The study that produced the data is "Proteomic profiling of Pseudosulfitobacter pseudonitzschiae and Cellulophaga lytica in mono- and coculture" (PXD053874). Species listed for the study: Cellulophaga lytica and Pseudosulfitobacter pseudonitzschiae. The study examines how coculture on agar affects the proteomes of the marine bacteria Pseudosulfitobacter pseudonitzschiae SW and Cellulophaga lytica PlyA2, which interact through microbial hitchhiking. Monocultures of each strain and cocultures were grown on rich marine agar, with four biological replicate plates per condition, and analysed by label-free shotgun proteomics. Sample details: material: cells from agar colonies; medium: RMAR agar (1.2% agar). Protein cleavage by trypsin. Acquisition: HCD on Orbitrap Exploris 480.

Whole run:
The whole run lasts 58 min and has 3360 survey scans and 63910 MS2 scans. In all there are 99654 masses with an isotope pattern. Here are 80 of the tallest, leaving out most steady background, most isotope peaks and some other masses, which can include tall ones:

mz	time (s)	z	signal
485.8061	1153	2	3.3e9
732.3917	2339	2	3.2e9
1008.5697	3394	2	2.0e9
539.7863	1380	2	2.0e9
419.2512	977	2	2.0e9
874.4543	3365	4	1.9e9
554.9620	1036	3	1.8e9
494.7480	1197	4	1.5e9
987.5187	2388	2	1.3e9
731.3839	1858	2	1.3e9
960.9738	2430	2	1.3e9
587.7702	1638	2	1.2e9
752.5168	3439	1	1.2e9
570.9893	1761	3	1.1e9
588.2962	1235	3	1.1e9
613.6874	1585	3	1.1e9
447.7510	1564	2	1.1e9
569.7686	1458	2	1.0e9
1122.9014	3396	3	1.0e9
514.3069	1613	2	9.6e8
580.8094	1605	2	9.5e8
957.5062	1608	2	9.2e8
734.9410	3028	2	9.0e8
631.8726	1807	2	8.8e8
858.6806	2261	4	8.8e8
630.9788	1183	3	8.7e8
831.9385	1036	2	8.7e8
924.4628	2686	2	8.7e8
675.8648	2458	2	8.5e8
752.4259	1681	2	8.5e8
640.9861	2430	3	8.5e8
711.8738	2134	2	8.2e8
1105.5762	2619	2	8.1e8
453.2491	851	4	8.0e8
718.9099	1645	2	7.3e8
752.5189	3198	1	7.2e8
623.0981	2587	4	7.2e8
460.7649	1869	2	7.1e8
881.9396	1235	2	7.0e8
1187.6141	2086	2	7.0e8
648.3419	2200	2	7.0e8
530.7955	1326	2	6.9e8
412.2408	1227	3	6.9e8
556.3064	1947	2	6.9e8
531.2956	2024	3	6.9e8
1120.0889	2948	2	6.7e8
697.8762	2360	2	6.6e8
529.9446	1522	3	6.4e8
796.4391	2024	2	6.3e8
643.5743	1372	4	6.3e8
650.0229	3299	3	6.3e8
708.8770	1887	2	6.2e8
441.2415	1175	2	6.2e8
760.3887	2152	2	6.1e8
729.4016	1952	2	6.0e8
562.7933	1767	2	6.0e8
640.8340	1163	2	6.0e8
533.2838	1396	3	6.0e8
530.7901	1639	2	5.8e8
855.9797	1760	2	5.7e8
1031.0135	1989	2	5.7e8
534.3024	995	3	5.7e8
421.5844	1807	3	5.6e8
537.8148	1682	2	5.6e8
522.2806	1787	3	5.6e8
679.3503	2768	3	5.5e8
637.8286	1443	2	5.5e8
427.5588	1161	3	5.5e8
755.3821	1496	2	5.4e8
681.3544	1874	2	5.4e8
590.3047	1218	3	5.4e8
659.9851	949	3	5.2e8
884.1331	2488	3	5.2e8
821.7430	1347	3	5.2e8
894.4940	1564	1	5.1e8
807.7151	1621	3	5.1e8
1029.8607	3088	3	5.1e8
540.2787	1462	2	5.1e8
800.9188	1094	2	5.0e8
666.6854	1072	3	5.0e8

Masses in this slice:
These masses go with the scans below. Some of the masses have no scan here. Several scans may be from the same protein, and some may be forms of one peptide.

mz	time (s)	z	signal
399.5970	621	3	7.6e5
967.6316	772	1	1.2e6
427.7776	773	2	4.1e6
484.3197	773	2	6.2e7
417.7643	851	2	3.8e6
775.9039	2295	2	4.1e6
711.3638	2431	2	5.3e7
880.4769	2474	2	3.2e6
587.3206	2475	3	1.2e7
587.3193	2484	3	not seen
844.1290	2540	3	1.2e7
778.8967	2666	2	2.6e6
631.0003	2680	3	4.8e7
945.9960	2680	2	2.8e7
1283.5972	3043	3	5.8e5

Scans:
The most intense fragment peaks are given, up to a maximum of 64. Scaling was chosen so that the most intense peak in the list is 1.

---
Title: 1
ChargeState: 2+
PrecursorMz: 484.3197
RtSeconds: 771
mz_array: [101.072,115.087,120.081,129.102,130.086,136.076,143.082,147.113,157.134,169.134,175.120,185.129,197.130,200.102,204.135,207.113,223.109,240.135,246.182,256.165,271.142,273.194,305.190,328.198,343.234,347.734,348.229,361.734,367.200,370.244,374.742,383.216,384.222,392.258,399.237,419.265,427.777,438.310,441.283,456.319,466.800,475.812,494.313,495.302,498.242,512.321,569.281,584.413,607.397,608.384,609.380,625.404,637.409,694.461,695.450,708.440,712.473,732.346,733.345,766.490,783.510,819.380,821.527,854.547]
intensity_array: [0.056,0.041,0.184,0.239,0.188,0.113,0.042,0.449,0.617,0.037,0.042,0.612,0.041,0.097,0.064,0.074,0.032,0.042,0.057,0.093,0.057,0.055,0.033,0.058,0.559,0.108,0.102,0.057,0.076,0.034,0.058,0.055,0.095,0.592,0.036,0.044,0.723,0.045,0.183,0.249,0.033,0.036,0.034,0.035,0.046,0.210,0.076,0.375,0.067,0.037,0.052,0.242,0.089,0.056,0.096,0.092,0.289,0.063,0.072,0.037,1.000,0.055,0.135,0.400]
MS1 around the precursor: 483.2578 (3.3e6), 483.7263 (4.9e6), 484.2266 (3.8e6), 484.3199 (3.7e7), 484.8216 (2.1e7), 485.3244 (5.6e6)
Peptide candidates: {"LAAQKLPVK": "99%"}
From: Large ribosomal subunit protein uL16 (rplP, F0REZ9)
Matched peaks: 101.072 is Imm-Q | 115.087 is internal AA-CO | 129.102 is y(1)-H2O | 130.086 is y(1)-NH3 | 143.082 is internal AA | 147.113 is y(1) | 157.134 is a(2) | 169.134 is internal PV-CO | 185.129 is b(2) | 197.130 is internal PV | 200.102 is internal AQ | 246.182 is y(2) | 256.165 is b(3) | 271.142 is internal AAQ | 328.198 is internal AQK | 343.234 is y(3) | 348.229 is y(6)-NH3(2+) | 361.734 is b(7)(2+) | 367.200 is b(4)-NH3 | 370.244 is internal QKL | 384.222 is b(4) | 392.258 is y(7)(2+) | 399.237 is internal AAQK | 419.265 is y(8)-NH3(2+) | 427.777 is y(8)(2+) | 438.310 is y(4)-H2O | 441.283 is internal AQKL | 456.319 is y(4) | 494.313 is b(5)-H2O | 512.321 is b(5) | 584.413 is y(5) | 607.397 is b(6)-H2O | 625.404 is b(6) | 695.450 is y(6)-NH3 | 712.473 is y(6) | 766.490 is y(7)-NH3 | 783.510 is y(7) | 821.527 is b(8) | 854.547 is y(8)

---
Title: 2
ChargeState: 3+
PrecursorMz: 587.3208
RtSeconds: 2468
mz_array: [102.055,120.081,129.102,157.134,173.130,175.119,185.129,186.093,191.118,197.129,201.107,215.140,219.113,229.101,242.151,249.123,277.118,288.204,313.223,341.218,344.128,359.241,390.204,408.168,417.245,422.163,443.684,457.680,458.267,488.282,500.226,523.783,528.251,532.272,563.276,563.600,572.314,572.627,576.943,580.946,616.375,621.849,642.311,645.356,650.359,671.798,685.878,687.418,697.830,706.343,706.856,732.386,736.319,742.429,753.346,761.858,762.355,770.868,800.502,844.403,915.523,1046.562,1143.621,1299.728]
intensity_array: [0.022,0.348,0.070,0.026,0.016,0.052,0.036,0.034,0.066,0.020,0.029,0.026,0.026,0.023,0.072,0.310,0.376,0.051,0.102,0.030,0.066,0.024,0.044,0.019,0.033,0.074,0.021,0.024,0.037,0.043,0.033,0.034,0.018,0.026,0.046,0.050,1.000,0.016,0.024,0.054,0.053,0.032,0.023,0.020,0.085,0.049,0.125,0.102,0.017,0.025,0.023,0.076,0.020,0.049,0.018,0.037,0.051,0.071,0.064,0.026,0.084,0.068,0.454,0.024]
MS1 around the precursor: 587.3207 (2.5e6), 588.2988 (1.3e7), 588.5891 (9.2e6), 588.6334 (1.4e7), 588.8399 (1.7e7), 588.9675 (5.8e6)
Peptide candidates: {"FEIAGVPMDIAKEALR": "99%"}
From: Large ribosomal subunit protein uL16 (rplP, F0REZ9)
Matched peaks: 102.055 is Imm-E | 120.081 is Imm-F | 157.134 is internal IA-CO | 175.119 is y(1) | 185.129 is internal IA | 197.129 is internal VP | 201.107 is internal PM-CO | 229.101 is internal PM | 242.151 is internal IAG | 249.123 is a(2) | 277.118 is b(2) | 288.204 is y(2) | 313.223 is internal IAK | 341.218 is internal IAGV | 344.128 is internal PMD | 359.241 is y(3) | 390.204 is b(3) | 458.267 is y(8)(2+) | 488.282 is y(4) | 523.783 is y(9)(2+) | 528.251 is internal PMDIA | 572.314 is y(10)(2+) | 616.375 is y(5) | 621.849 is y(11)(2+) | 650.359 is y(12)(2+) | 685.878 is y(13)(2+) | 687.418 is y(6) | 800.502 is y(7) | 915.523 is y(8) | 1046.562 is y(9) | 1143.621 is y(10)

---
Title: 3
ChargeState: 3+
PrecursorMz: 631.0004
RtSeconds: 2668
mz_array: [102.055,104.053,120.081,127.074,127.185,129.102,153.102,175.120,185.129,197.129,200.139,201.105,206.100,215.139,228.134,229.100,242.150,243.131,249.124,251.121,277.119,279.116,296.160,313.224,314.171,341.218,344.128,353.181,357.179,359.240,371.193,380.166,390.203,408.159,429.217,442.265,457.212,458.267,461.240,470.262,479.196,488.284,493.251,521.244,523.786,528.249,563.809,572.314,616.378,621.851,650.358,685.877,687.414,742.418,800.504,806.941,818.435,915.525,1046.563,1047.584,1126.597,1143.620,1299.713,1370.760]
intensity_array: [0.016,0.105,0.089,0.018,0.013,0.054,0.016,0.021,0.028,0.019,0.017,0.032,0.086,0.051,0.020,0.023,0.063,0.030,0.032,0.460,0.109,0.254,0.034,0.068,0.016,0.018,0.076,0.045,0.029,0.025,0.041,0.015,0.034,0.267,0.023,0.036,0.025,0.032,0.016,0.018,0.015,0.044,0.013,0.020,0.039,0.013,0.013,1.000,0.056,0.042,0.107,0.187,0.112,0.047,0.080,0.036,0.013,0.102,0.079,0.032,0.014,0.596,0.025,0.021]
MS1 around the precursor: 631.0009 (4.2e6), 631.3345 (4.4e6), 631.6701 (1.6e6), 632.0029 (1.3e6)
Relative to scan 2, this peptide measures about 131.04 Da heavier. Recurring here: scan 2's y(8)(2+), y(9), y(9)(2+), y(10), y(10)(2+), y(11)(2+), y(12)(2+) and y(13)(2+). Shifted by that mass: that scan's b(2) to 408.159 (b(3) here), b(3) to 521.244 (b(4) here).
Peptide candidates: {"MFEIAGVPMDIAKEALR": "99%"}
From: Large ribosomal subunit protein uL16 (rplP, F0REZ9)
Matched peaks: 102.055 is Imm-E | 104.053 is Imm-M | 120.081 is Imm-F | 175.120 is y(1) | 185.129 is internal IA | 197.129 is internal VP | 200.139 is internal AK | 201.105 is internal PM-CO | 228.134 is internal AGV | 229.100 is internal PM | 242.150 is internal IAG | 249.124 is internal FE-CO | 251.121 is a(2) | 277.119 is internal FE | 279.116 is b(2) | 296.160 is internal EIA-H2O | 313.224 is internal IAK | 314.171 is internal EIA | 341.218 is internal IAGV | 344.128 is internal PMD | 359.240 is y(3) | 371.193 is internal EIAG | 380.166 is a(3) | 390.203 is internal FEI | 408.159 is b(3) | 442.265 is internal IAKE | 457.212 is internal PMDI | 458.267 is y(8)(2+) | 461.240 is internal FEIA | 488.284 is y(4) | 493.251 is a(4) | 521.244 is b(4) | 523.786 is y(9)(2+) | 528.249 is internal PMDIA | 572.314 is y(10)(2+) | 616.378 is y(5) | 621.851 is y(11)(2+) | 650.358 is y(12)(2+) | 685.877 is y(13)(2+) | 687.414 is y(6) | 742.418 is y(14)(2+) | 800.504 is y(7) | 806.941 is y(15)(2+) | 915.525 is y(8) | 1046.563 is y(9) | 1126.597 is y(10)-NH3 | 1143.620 is y(10) | 1299.713 is y(12)

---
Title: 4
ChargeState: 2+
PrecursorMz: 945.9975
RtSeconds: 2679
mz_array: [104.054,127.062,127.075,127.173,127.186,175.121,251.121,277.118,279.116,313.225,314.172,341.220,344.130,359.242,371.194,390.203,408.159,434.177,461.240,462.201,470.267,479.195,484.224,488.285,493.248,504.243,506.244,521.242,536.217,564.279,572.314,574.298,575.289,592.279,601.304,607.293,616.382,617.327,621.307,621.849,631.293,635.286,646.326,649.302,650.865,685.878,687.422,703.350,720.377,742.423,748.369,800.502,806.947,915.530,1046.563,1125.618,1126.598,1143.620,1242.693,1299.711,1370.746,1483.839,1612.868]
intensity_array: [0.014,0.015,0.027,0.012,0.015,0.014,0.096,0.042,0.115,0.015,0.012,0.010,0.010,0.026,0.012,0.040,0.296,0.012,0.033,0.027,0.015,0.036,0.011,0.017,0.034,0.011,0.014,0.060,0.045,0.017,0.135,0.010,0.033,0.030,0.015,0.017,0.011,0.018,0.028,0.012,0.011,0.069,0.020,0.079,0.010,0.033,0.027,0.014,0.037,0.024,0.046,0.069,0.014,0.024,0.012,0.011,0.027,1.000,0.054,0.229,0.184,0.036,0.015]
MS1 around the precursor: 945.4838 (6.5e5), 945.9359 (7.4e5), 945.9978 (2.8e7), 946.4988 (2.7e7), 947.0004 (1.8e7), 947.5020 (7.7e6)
Same neutral mass as scan 3, in a different charge state and at about the same time. Shared peaks include scan 3's y(9), y(10), y(10)(2+), y(11)(2+), y(12), y(13)(2+), y(14)(2+) and y(15)(2+).
Peptide candidates: {"MFEIAGVPMDIAKEALR": "99%"}
From: Large ribosomal subunit protein uL16 (rplP, F0REZ9)
Matched peaks: 104.054 is Imm-M | 175.121 is y(1) | 251.121 is a(2) | 277.118 is internal FE | 279.116 is b(2) | 313.225 is internal IAK | 314.172 is internal EIA | 341.220 is internal IAGV | 344.130 is internal PMD | 359.242 is y(3) | 371.194 is internal EIAG | 390.203 is internal FEI | 408.159 is b(3) | 461.240 is internal FEIA | 470.267 is y(4)-H2O | 488.285 is y(4) | 493.248 is a(4) | 521.242 is b(4) | 572.314 is y(10)(2+) | 592.279 is b(5) | 616.382 is y(5) | 621.307 is a(6) | 621.849 is y(11)(2+) | 631.293 is b(6)-H2O | 649.302 is b(6) | 685.878 is y(13)(2+) | 687.422 is y(6) | 720.377 is a(7) | 742.423 is y(14)(2+) | 748.369 is b(7) | 800.502 is y(7) | 806.947 is y(15)(2+) | 915.530 is y(8) | 1046.563 is y(9) | 1125.618 is y(10)-H2O | 1126.598 is y(10)-NH3 | 1143.620 is y(10) | 1242.693 is y(11) | 1299.711 is y(12) | 1370.746 is y(13) | 1483.839 is y(14) | 1612.868 is y(15)

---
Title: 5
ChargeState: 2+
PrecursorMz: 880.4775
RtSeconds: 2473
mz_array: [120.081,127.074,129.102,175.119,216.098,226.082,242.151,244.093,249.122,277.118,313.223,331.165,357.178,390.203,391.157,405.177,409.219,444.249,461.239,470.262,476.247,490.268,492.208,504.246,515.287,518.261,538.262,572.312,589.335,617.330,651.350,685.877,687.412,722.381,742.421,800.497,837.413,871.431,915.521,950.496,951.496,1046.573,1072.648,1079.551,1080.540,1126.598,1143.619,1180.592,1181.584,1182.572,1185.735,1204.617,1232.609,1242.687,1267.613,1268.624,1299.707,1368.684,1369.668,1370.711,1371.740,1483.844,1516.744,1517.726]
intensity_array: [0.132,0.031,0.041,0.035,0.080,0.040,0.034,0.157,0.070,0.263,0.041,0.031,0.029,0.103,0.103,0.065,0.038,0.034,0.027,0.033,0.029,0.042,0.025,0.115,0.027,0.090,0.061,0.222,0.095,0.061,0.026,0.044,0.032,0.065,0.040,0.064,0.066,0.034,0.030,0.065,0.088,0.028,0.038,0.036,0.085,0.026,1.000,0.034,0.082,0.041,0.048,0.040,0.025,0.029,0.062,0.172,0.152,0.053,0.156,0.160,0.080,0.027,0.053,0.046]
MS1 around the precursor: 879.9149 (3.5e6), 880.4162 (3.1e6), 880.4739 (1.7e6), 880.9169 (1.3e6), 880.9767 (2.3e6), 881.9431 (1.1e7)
The same neutral mass as scan 2, in a different charge state and at about the same time. The peaks in common include that scan's y(1), y(6), y(7), y(8), y(9), y(10), y(10)(2+) and y(13)(2+).
Peptide candidates: {"FEIAGVPMDIAKEALR": "99%"}
From: Large ribosomal subunit protein uL16 (rplP, F0REZ9)
Matched peaks: 120.081 is Imm-F | 175.119 is y(1) | 242.151 is internal IAG | 249.122 is a(2) | 277.118 is b(2) | 313.223 is internal IAK | 390.203 is b(3) | 461.239 is b(4) | 490.268 is a(5) | 518.261 is b(5) | 572.312 is y(10)(2+) | 589.335 is a(6) | 617.330 is b(6) | 685.877 is y(13)(2+) | 687.412 is y(6) | 742.421 is y(14)(2+) | 800.497 is y(7) | 915.521 is y(8) | 1046.573 is y(9) | 1126.598 is y(10)-NH3 | 1143.619 is y(10) | 1242.687 is y(11) | 1299.707 is y(12)

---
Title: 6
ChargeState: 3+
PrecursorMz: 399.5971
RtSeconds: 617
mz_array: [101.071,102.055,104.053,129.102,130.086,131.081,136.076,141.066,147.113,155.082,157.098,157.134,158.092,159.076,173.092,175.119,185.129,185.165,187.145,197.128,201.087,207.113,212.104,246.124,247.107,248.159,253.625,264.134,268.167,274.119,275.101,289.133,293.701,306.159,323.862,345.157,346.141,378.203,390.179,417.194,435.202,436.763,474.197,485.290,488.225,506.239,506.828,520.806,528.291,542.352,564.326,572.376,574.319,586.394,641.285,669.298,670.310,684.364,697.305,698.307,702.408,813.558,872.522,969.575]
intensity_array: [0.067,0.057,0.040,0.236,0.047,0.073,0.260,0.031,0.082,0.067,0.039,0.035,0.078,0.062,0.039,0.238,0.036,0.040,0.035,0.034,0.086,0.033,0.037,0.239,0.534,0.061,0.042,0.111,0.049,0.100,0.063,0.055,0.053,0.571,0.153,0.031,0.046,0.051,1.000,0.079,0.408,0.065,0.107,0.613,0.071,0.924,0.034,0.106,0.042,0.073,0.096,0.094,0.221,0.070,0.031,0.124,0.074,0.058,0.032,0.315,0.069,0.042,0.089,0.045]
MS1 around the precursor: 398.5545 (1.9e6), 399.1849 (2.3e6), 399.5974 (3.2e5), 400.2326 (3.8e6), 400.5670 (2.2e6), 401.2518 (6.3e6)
Against scan 1, the neutral mass is about 229.14 Da heavier. The peaks in common include scan 1's b(2) and y(1). Moved by the same mass, divided by the ion's charge: that scan's y(3) to 572.376 (y(5) here), y(5) to 813.558 (y(7) here), y(7)(2+) to 506.828 (y(9)(2+) here), y(8)(2+) to 542.352 (y(10)(2+) here).
Peptide candidates: {"LAAQKLPVKTK": "90%"}
From: Large ribosomal subunit protein uL16 (rplP, F0REZ9)
Matched peaks: 101.071 is Imm-Q | 129.102 is y(1)-H2O | 130.086 is y(1)-NH3 | 147.113 is y(1) | 157.134 is a(2) | 185.129 is b(2) | 248.159 is y(2) | 506.828 is y(9)(2+) | 542.352 is y(10)(2+) | 572.376 is y(5) | 813.558 is y(7)

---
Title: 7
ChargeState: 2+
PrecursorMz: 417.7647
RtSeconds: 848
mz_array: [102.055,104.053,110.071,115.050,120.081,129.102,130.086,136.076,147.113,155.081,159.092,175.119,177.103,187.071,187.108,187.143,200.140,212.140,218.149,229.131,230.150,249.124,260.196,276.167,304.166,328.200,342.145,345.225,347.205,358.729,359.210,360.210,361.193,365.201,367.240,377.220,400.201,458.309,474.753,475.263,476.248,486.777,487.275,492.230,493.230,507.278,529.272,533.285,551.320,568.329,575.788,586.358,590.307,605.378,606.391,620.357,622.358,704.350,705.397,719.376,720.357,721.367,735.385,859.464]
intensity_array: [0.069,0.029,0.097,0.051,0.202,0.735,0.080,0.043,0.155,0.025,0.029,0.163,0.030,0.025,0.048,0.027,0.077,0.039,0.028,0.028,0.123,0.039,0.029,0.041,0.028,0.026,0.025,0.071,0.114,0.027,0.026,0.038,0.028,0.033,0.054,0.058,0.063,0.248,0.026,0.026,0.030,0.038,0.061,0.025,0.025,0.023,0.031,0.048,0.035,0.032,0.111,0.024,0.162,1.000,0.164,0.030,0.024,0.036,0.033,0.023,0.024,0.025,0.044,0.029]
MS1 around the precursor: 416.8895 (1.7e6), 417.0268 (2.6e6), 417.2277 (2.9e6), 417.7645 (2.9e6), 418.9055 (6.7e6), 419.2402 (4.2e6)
Peptide candidates: {"TKFIVAR": "99%"}
From: Large ribosomal subunit protein uL16 (rplP, F0REZ9)
Matched peaks: 120.081 is Imm-F | 175.119 is y(1) | 212.140 is b(2)-H2O | 229.131 is y(2)-NH3 | 230.150 is b(2) | 328.200 is y(3)-NH3 | 345.225 is y(3) | 358.729 is y(6)-NH3(2+) | 359.210 is b(3)-H2O | 367.240 is y(6)(2+) | 377.220 is b(3) | 458.309 is y(4) | 605.378 is y(5)

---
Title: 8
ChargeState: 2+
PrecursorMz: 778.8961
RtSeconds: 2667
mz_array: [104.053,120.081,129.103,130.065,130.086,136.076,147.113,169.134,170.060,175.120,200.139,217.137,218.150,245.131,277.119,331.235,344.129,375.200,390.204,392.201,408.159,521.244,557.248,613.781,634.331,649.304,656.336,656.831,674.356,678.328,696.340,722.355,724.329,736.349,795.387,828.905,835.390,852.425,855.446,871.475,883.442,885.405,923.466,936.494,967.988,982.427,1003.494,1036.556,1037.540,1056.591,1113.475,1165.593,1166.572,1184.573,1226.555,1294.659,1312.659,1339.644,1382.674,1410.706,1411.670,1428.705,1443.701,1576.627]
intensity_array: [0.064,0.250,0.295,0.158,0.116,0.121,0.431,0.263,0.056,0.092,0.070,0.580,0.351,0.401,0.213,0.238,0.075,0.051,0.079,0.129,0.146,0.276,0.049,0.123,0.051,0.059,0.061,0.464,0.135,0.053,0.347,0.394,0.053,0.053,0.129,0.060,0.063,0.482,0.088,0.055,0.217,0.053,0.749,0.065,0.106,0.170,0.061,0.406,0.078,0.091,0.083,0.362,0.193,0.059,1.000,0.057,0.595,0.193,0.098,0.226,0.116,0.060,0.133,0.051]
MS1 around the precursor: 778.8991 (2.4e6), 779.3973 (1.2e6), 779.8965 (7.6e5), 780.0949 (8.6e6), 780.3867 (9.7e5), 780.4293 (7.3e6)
Peptide candidates: {"IMFEIAGVPMDIAK + a sodium ion in place of a proton (+21.982 Da) (site open)": "90%"}
From: Large ribosomal subunit protein uL16 (rplP, F0REZ9)
Matched peaks: 104.053 is Imm-M | 120.081 is Imm-F | 129.103 is y(1)-H2O | 130.086 is y(1)-NH3 | 147.113 is y(1) | 200.139 is y(2)-H2O | 217.137 is a(2) | 218.150 is y(2) | 245.131 is b(2) | 277.119 is internal FE | 331.235 is y(3) | 390.204 is internal FEI | 392.201 is b(3) | 408.159 is internal MFE | 521.244 is b(4) | 634.331 is b(5) | 656.831 is y(12)(2+) | 678.328 is y(6)-H2O | 696.340 is y(6) | 722.355 is y(13)(2+) | 852.425 is y(8) | 923.466 is y(9) | 1036.556 is y(10) | 1165.593 is y(11) | 1226.555 is b(11) | 1294.659 is y(12)-H2O | 1312.659 is y(12) | 1339.644 is b(12) | 1443.701 is y(13)

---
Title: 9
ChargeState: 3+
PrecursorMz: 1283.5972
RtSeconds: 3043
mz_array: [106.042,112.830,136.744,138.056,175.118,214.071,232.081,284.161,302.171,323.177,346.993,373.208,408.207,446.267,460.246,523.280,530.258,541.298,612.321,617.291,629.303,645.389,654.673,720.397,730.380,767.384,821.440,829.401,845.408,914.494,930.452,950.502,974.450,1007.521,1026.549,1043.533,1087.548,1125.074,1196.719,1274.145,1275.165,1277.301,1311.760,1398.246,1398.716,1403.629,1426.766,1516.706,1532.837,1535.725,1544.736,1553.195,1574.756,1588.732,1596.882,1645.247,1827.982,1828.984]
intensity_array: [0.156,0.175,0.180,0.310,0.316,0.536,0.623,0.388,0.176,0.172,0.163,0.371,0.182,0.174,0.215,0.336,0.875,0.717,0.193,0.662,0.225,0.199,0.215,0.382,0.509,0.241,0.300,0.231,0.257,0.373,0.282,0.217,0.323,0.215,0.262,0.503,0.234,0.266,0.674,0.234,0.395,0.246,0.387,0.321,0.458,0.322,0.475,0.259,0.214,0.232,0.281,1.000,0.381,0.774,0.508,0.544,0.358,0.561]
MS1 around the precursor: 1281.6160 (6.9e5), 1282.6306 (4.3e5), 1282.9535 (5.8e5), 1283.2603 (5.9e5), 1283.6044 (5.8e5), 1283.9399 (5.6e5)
Peptide candidates: no confident match

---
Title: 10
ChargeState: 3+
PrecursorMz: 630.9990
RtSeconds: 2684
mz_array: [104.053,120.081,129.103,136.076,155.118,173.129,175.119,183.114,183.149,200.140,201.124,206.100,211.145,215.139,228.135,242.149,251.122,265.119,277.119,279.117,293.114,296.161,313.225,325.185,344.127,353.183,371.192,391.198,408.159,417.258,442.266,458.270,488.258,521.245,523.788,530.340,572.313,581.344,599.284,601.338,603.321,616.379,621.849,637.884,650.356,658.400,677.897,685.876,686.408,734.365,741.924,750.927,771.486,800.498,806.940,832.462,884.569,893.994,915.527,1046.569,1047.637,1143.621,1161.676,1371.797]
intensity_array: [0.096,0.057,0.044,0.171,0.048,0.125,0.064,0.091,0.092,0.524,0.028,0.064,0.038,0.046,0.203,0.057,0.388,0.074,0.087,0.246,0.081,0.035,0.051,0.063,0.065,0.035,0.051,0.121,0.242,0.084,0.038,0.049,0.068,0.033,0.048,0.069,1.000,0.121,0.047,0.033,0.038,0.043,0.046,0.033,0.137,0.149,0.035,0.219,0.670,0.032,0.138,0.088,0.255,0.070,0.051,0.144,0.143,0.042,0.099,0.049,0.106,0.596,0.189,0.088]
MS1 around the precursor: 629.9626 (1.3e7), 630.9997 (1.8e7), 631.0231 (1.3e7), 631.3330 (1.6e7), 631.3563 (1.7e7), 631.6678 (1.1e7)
Same precursor as scan 3 and at about the same time. The peaks in common include that scan's y(9), y(9)(2+), y(10), y(10)(2+), y(11)(2+), y(12)(2+), y(13)(2+) and y(15)(2+).
Peptide candidates: {"MFEIAGVPMDIAKEALR": "99%"}
From: Large ribosomal subunit protein uL16 (rplP, F0REZ9)
Matched peaks: 104.053 is Imm-M | 120.081 is Imm-F | 175.119 is y(1) | 200.140 is internal AK | 228.135 is internal AGV | 242.149 is internal IAG | 251.122 is a(2) | 277.119 is internal FE | 279.117 is b(2) | 313.225 is internal IAK | 325.185 is internal AGVP | 344.127 is internal PMD | 371.192 is internal EIAG | 408.159 is b(3) | 442.266 is internal IAKE | 458.270 is y(8)(2+) | 521.245 is b(4) | 523.788 is y(9)(2+) | 572.313 is y(10)(2+) | 616.379 is y(5) | 621.849 is y(11)(2+) | 650.356 is y(12)(2+) | 685.876 is y(13)(2+) | 800.498 is y(7) | 806.940 is y(15)(2+) | 915.527 is y(8) | 1046.569 is y(9) | 1143.621 is y(10)

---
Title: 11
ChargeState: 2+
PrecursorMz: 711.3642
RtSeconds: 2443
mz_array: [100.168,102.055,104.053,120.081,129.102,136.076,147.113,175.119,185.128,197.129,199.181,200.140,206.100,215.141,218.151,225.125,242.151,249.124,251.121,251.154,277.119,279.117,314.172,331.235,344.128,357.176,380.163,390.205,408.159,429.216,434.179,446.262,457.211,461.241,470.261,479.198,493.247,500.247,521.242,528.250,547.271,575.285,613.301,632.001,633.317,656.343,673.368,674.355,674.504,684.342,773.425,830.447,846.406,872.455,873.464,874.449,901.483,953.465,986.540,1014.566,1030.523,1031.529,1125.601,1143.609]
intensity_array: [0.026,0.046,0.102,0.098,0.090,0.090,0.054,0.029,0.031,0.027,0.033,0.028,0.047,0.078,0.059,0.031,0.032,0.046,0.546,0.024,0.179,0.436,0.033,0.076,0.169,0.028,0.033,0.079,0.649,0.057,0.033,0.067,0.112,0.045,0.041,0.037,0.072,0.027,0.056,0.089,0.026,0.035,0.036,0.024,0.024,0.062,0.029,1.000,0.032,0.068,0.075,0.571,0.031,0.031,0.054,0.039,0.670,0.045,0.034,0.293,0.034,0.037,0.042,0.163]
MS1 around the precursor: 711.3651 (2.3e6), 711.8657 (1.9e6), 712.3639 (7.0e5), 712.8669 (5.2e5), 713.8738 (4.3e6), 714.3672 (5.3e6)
Against scan 10, the neutral mass is about 469.26 Da lighter. Recurring here: scan 10's b(2), b(3) and b(4). Shifted by that mass: that scan's y(5) to 147.113 (y(1) here), y(7) to 331.235 (y(3) here), y(8) to 446.262 (y(4) here), y(10) to 674.355 (y(6) here).
Peptide candidates: {"MFEIAGVPMDIAK": "99%"}
From: Large ribosomal subunit protein uL16 (rplP, F0REZ9)
Matched peaks: 102.055 is Imm-E | 104.053 is Imm-M | 120.081 is Imm-F | 129.102 is y(1)-H2O | 147.113 is y(1) | 185.128 is internal IA | 197.129 is internal VP | 200.140 is y(2)-H2O | 218.151 is y(2) | 242.151 is internal IAG | 249.124 is internal FE-CO | 251.121 is a(2) | 277.119 is internal FE | 279.117 is b(2) | 314.172 is internal EIA | 331.235 is y(3) | 344.128 is internal PMD | 380.163 is a(3) | 390.205 is internal FEI | 408.159 is b(3) | 446.262 is y(4) | 457.211 is internal PMDI | 461.241 is internal FEIA | 493.247 is a(4) | 521.242 is b(4) | 528.250 is internal PMDIA | 656.343 is y(6)-H2O | 674.355 is y(6) | 773.425 is y(7) | 830.447 is y(8) | 901.483 is y(9) | 1014.566 is y(10) | 1125.601 is y(11)-H2O | 1143.609 is y(11)

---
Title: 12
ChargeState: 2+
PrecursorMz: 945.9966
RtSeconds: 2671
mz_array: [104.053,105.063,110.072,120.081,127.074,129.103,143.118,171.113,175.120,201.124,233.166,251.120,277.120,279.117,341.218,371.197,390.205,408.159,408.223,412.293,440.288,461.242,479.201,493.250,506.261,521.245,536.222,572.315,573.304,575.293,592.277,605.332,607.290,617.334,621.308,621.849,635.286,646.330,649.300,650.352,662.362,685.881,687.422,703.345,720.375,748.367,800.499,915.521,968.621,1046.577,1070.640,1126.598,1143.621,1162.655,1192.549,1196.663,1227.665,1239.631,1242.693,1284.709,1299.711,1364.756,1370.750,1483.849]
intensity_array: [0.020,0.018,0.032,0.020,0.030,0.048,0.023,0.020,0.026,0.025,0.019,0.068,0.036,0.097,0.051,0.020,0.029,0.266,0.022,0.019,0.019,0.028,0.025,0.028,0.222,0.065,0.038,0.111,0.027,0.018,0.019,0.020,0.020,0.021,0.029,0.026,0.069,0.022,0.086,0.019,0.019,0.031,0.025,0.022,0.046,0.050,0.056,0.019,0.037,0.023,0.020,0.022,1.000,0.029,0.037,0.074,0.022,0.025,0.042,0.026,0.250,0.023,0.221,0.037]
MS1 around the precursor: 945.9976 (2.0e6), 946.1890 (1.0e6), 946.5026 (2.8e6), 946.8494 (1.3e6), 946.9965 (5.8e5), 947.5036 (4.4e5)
Same neutral mass as scan 3, in a different charge state and at about the same time. Shared peaks include that scan's y(8), y(9), y(10), y(10)(2+), y(11)(2+), y(12), y(12)(2+) and y(13)(2+).
Peptide candidates: {"MFEIAGVPMDIAKEALR": "99%"}
From: Large ribosomal subunit protein uL16 (rplP, F0REZ9)
Matched peaks: 104.053 is Imm-M | 120.081 is Imm-F | 175.120 is y(1) | 251.120 is a(2) | 277.120 is internal FE | 279.117 is b(2) | 341.218 is internal IAGV | 390.205 is internal FEI | 408.159 is b(3) | 461.242 is internal FEIA | 493.250 is a(4) | 521.245 is b(4) | 572.315 is y(10)(2+) | 592.277 is b(5) | 621.308 is a(6) | 621.849 is y(11)(2+) | 649.300 is b(6) | 650.352 is y(12)(2+) | 685.881 is y(13)(2+) | 687.422 is y(6) | 720.375 is a(7) | 748.367 is b(7) | 800.499 is y(7) | 915.521 is y(8) | 1046.577 is y(9) | 1126.598 is y(10)-NH3 | 1143.621 is y(10) | 1242.693 is y(11) | 1299.711 is y(12) | 1370.750 is y(13) | 1483.849 is y(14)

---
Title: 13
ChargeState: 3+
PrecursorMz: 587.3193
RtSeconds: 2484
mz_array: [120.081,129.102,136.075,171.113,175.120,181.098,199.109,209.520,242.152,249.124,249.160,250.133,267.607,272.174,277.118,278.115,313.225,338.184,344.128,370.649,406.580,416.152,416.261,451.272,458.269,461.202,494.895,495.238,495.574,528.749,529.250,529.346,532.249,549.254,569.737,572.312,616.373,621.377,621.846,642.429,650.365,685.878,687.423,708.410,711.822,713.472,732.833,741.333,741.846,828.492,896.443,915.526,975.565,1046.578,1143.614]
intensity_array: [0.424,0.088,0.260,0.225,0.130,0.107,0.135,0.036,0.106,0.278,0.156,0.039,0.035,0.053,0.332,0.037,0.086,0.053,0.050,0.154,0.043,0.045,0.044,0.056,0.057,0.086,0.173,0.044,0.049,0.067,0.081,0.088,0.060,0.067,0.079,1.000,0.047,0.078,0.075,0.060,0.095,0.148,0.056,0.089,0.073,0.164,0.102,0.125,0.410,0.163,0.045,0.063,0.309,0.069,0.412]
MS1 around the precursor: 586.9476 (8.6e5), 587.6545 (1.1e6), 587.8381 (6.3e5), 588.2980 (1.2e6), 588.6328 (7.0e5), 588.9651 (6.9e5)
The same neutral mass as scan 5, at another charge and at about the same time. The peaks in common include scan 5's b(2), y(1), y(6), y(8), y(9), y(10), y(10)(2+) and y(13)(2+).
Peptide candidates: {"FEIAGVPMDIAKEALR": "99%"}
From: Large ribosomal subunit protein uL16 (rplP, F0REZ9)
Matched peaks: 120.081 is Imm-F | 175.120 is y(1) | 242.152 is internal IAG | 249.124 is a(2) | 277.118 is b(2) | 313.225 is internal IAK | 344.128 is internal PMD | 458.269 is y(8)(2+) | 572.312 is y(10)(2+) | 616.373 is y(5) | 621.846 is y(11)(2+) | 650.365 is y(12)(2+) | 685.878 is y(13)(2+) | 687.423 is y(6) | 915.526 is y(8) | 1046.578 is y(9) | 1143.614 is y(10)

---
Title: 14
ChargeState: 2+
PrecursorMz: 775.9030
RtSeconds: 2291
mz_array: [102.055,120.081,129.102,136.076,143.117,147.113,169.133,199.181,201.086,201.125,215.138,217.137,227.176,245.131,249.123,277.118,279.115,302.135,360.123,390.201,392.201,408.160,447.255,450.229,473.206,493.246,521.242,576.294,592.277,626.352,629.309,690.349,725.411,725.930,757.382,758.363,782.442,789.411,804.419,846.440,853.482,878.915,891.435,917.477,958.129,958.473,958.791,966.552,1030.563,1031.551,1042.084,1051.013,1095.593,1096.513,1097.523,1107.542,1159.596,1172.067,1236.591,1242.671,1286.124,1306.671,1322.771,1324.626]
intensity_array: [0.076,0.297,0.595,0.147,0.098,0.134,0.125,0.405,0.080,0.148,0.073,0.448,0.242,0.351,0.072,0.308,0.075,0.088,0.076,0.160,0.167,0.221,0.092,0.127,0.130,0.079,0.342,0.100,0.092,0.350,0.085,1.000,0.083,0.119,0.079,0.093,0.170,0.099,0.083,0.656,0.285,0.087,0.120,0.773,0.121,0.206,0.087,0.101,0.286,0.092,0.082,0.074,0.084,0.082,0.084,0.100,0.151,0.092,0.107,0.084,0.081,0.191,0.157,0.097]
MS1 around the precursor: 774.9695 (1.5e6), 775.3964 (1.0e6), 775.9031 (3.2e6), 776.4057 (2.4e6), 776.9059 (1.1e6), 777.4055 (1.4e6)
Against scan 8, this peptide measures about 5.99 Da lighter. Shared peaks include scan 8's b(2), b(3), b(4) and y(1). Shifted by that mass: scan 8's y(6) to 690.349, y(8) to 846.440, y(9) to 917.477, y(10) to 1030.563, y(11) to 1159.596.
Peptide candidates: {"IMFEIAGVPM(+15.99)DIAK": "99%"}
From: Large ribosomal subunit protein uL16 (rplP, F0REZ9)
Matched peaks: 102.055 is Imm-E | 120.081 is Imm-F | 129.102 is y(1)-H2O | 147.113 is y(1) | 201.125 is y(2)-NH3 | 217.137 is a(2) | 245.131 is b(2) | 249.123 is internal FE-CO | 277.118 is internal FE | 279.115 is internal MF | 360.123 is internal PM(+15.99)D | 390.201 is internal FEI | 392.201 is b(3) | 408.160 is internal MFE | 473.206 is internal PM(+15.99)DI | 493.246 is a(4) | 521.242 is b(4) | 626.352 is y(6)-CH4SO | 690.349 is y(6) | 782.442 is y(8)-CH4SO | 789.411 is y(7) | 846.440 is y(8) | 853.482 is y(9)-CH4SO | 917.477 is y(9) | 1030.563 is y(10) | 1159.596 is y(11) | 1242.671 is y(12)-CH4SO | 1306.671 is y(12)

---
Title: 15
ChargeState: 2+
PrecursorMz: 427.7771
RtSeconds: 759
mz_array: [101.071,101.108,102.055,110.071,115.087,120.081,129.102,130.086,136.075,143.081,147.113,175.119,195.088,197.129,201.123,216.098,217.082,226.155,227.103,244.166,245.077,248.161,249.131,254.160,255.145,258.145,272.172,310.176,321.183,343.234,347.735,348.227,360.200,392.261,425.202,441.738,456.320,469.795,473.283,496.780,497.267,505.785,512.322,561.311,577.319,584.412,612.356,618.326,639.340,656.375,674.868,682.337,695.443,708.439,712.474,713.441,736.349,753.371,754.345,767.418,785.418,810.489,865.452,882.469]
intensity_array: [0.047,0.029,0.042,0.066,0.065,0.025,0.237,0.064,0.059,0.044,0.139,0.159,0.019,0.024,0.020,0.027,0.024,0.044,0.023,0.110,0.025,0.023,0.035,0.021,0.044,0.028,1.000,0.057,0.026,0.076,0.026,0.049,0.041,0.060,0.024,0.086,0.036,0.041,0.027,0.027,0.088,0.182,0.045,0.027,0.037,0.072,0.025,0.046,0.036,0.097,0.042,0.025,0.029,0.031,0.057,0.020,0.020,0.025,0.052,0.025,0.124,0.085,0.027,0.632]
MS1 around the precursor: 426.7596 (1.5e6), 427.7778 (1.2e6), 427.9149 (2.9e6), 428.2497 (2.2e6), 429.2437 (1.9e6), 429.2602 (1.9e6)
Compared with scan 1, this peptide measures about 113.09 Da lighter. The two peak together, so the shorter may have broken off the longer in the ion source. Shared peaks include that scan's y(1), y(3), y(4), y(5), y(6) and y(7)(2+). Moved by the same mass: that scan's b(3) to 143.081 (b(2) here), b(6) to 512.322 (b(5) here), b(8) to 708.439 (b(7) here).
Peptide candidates: {"AAQKLPVK": "98%"}
From: Large ribosomal subunit protein uL16 (rplP, F0REZ9)
Matched peaks: 101.071 is Imm-Q | 101.108 is Imm-K | 115.087 is a(2) | 129.102 is y(1)-H2O | 130.086 is y(1)-NH3 | 143.081 is b(2) | 147.113 is y(1) | 343.234 is y(3) | 348.227 is y(6)-NH3(2+) | 392.261 is y(7)(2+) | 456.320 is y(4) | 512.322 is b(5) | 584.412 is y(5) | 695.443 is y(6)-NH3 | 708.439 is b(7) | 712.474 is y(6)

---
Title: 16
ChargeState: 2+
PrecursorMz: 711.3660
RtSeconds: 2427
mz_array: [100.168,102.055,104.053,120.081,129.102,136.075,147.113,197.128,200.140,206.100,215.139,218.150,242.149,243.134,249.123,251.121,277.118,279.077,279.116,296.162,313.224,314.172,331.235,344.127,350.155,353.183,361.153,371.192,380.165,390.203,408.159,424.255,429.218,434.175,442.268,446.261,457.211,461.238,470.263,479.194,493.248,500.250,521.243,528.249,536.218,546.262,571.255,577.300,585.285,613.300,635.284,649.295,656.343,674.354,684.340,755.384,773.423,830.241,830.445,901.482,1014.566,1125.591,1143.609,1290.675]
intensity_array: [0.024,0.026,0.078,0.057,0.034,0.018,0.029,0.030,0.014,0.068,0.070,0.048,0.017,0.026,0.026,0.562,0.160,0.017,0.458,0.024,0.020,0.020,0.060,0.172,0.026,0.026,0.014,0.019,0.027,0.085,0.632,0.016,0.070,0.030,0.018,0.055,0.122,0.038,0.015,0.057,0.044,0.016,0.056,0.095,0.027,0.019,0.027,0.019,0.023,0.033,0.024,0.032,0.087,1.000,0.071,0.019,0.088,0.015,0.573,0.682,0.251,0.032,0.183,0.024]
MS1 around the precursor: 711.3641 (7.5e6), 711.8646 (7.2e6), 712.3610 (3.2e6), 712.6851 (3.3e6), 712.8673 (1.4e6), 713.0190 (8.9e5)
The same precursor as scan 11 and at about the same time. Shared peaks include that scan's y(3), y(4), y(6), y(7), y(8), y(9), y(10) and y(11).
Peptide candidates: {"MFEIAGVPMDIAK": "99%"}
From: Large ribosomal subunit protein uL16 (rplP, F0REZ9)
Matched peaks: 102.055 is Imm-E | 104.053 is Imm-M | 120.081 is Imm-F | 129.102 is y(1)-H2O | 147.113 is y(1) | 197.128 is internal VP | 200.140 is y(2)-H2O | 215.139 is internal EI-CO | 218.150 is y(2) | 242.149 is internal IAG | 243.134 is internal EI | 249.123 is internal FE-CO | 251.121 is a(2) | 277.118 is internal FE | 279.116 is b(2) | 296.162 is internal EIA-H2O | 313.224 is y(3)-H2O | 314.172 is internal EIA | 331.235 is y(3) | 344.127 is internal PMD | 371.192 is internal EIAG | 380.165 is a(3) | 390.203 is internal FEI | 408.159 is b(3) | 446.261 is y(4) | 457.211 is internal PMDI | 461.238 is internal FEIA | 493.248 is a(4) | 521.243 is b(4) | 528.249 is internal PMDIA | 577.300 is y(5) | 656.343 is y(6)-H2O | 674.354 is y(6) | 773.423 is y(7) | 830.445 is y(8) | 901.482 is y(9) | 1014.566 is y(10) | 1125.591 is y(11)-H2O | 1143.609 is y(11) | 1290.675 is y(12)

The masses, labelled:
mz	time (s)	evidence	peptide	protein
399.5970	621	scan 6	LAAQKLPVKTK	rplP
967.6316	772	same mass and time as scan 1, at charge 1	LAAQKLPVK	rplP
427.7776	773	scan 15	AAQKLPVK	rplP
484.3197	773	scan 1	LAAQKLPVK	rplP
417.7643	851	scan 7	TKFIVAR	rplP
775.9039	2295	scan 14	IMFEIAGVPM(+15.99)DIAK	rplP
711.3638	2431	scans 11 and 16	MFEIAGVPMDIAK	rplP
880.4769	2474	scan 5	FEIAGVPMDIAKEALR	rplP
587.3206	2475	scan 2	FEIAGVPMDIAKEALR	rplP
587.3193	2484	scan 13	FEIAGVPMDIAKEALR	rplP
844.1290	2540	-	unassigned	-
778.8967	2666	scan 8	IMFEIAGVPMDIAK + a sodium ion in place of a proton (+21.982 Da) (site open)	rplP
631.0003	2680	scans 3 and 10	MFEIAGVPMDIAKEALR	rplP
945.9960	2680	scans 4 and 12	MFEIAGVPMDIAKEALR	rplP
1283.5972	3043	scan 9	unassigned	-

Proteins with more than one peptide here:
- Scans 1, 2, 3, 4, 5, 6, 7, 8, 10, 11, 12, 13, 14, 15 and 16: 8 peptides of Large ribosomal subunit protein uL16 (rplP, F0REZ9). These scans cover residues 102-135 of its 139 residues.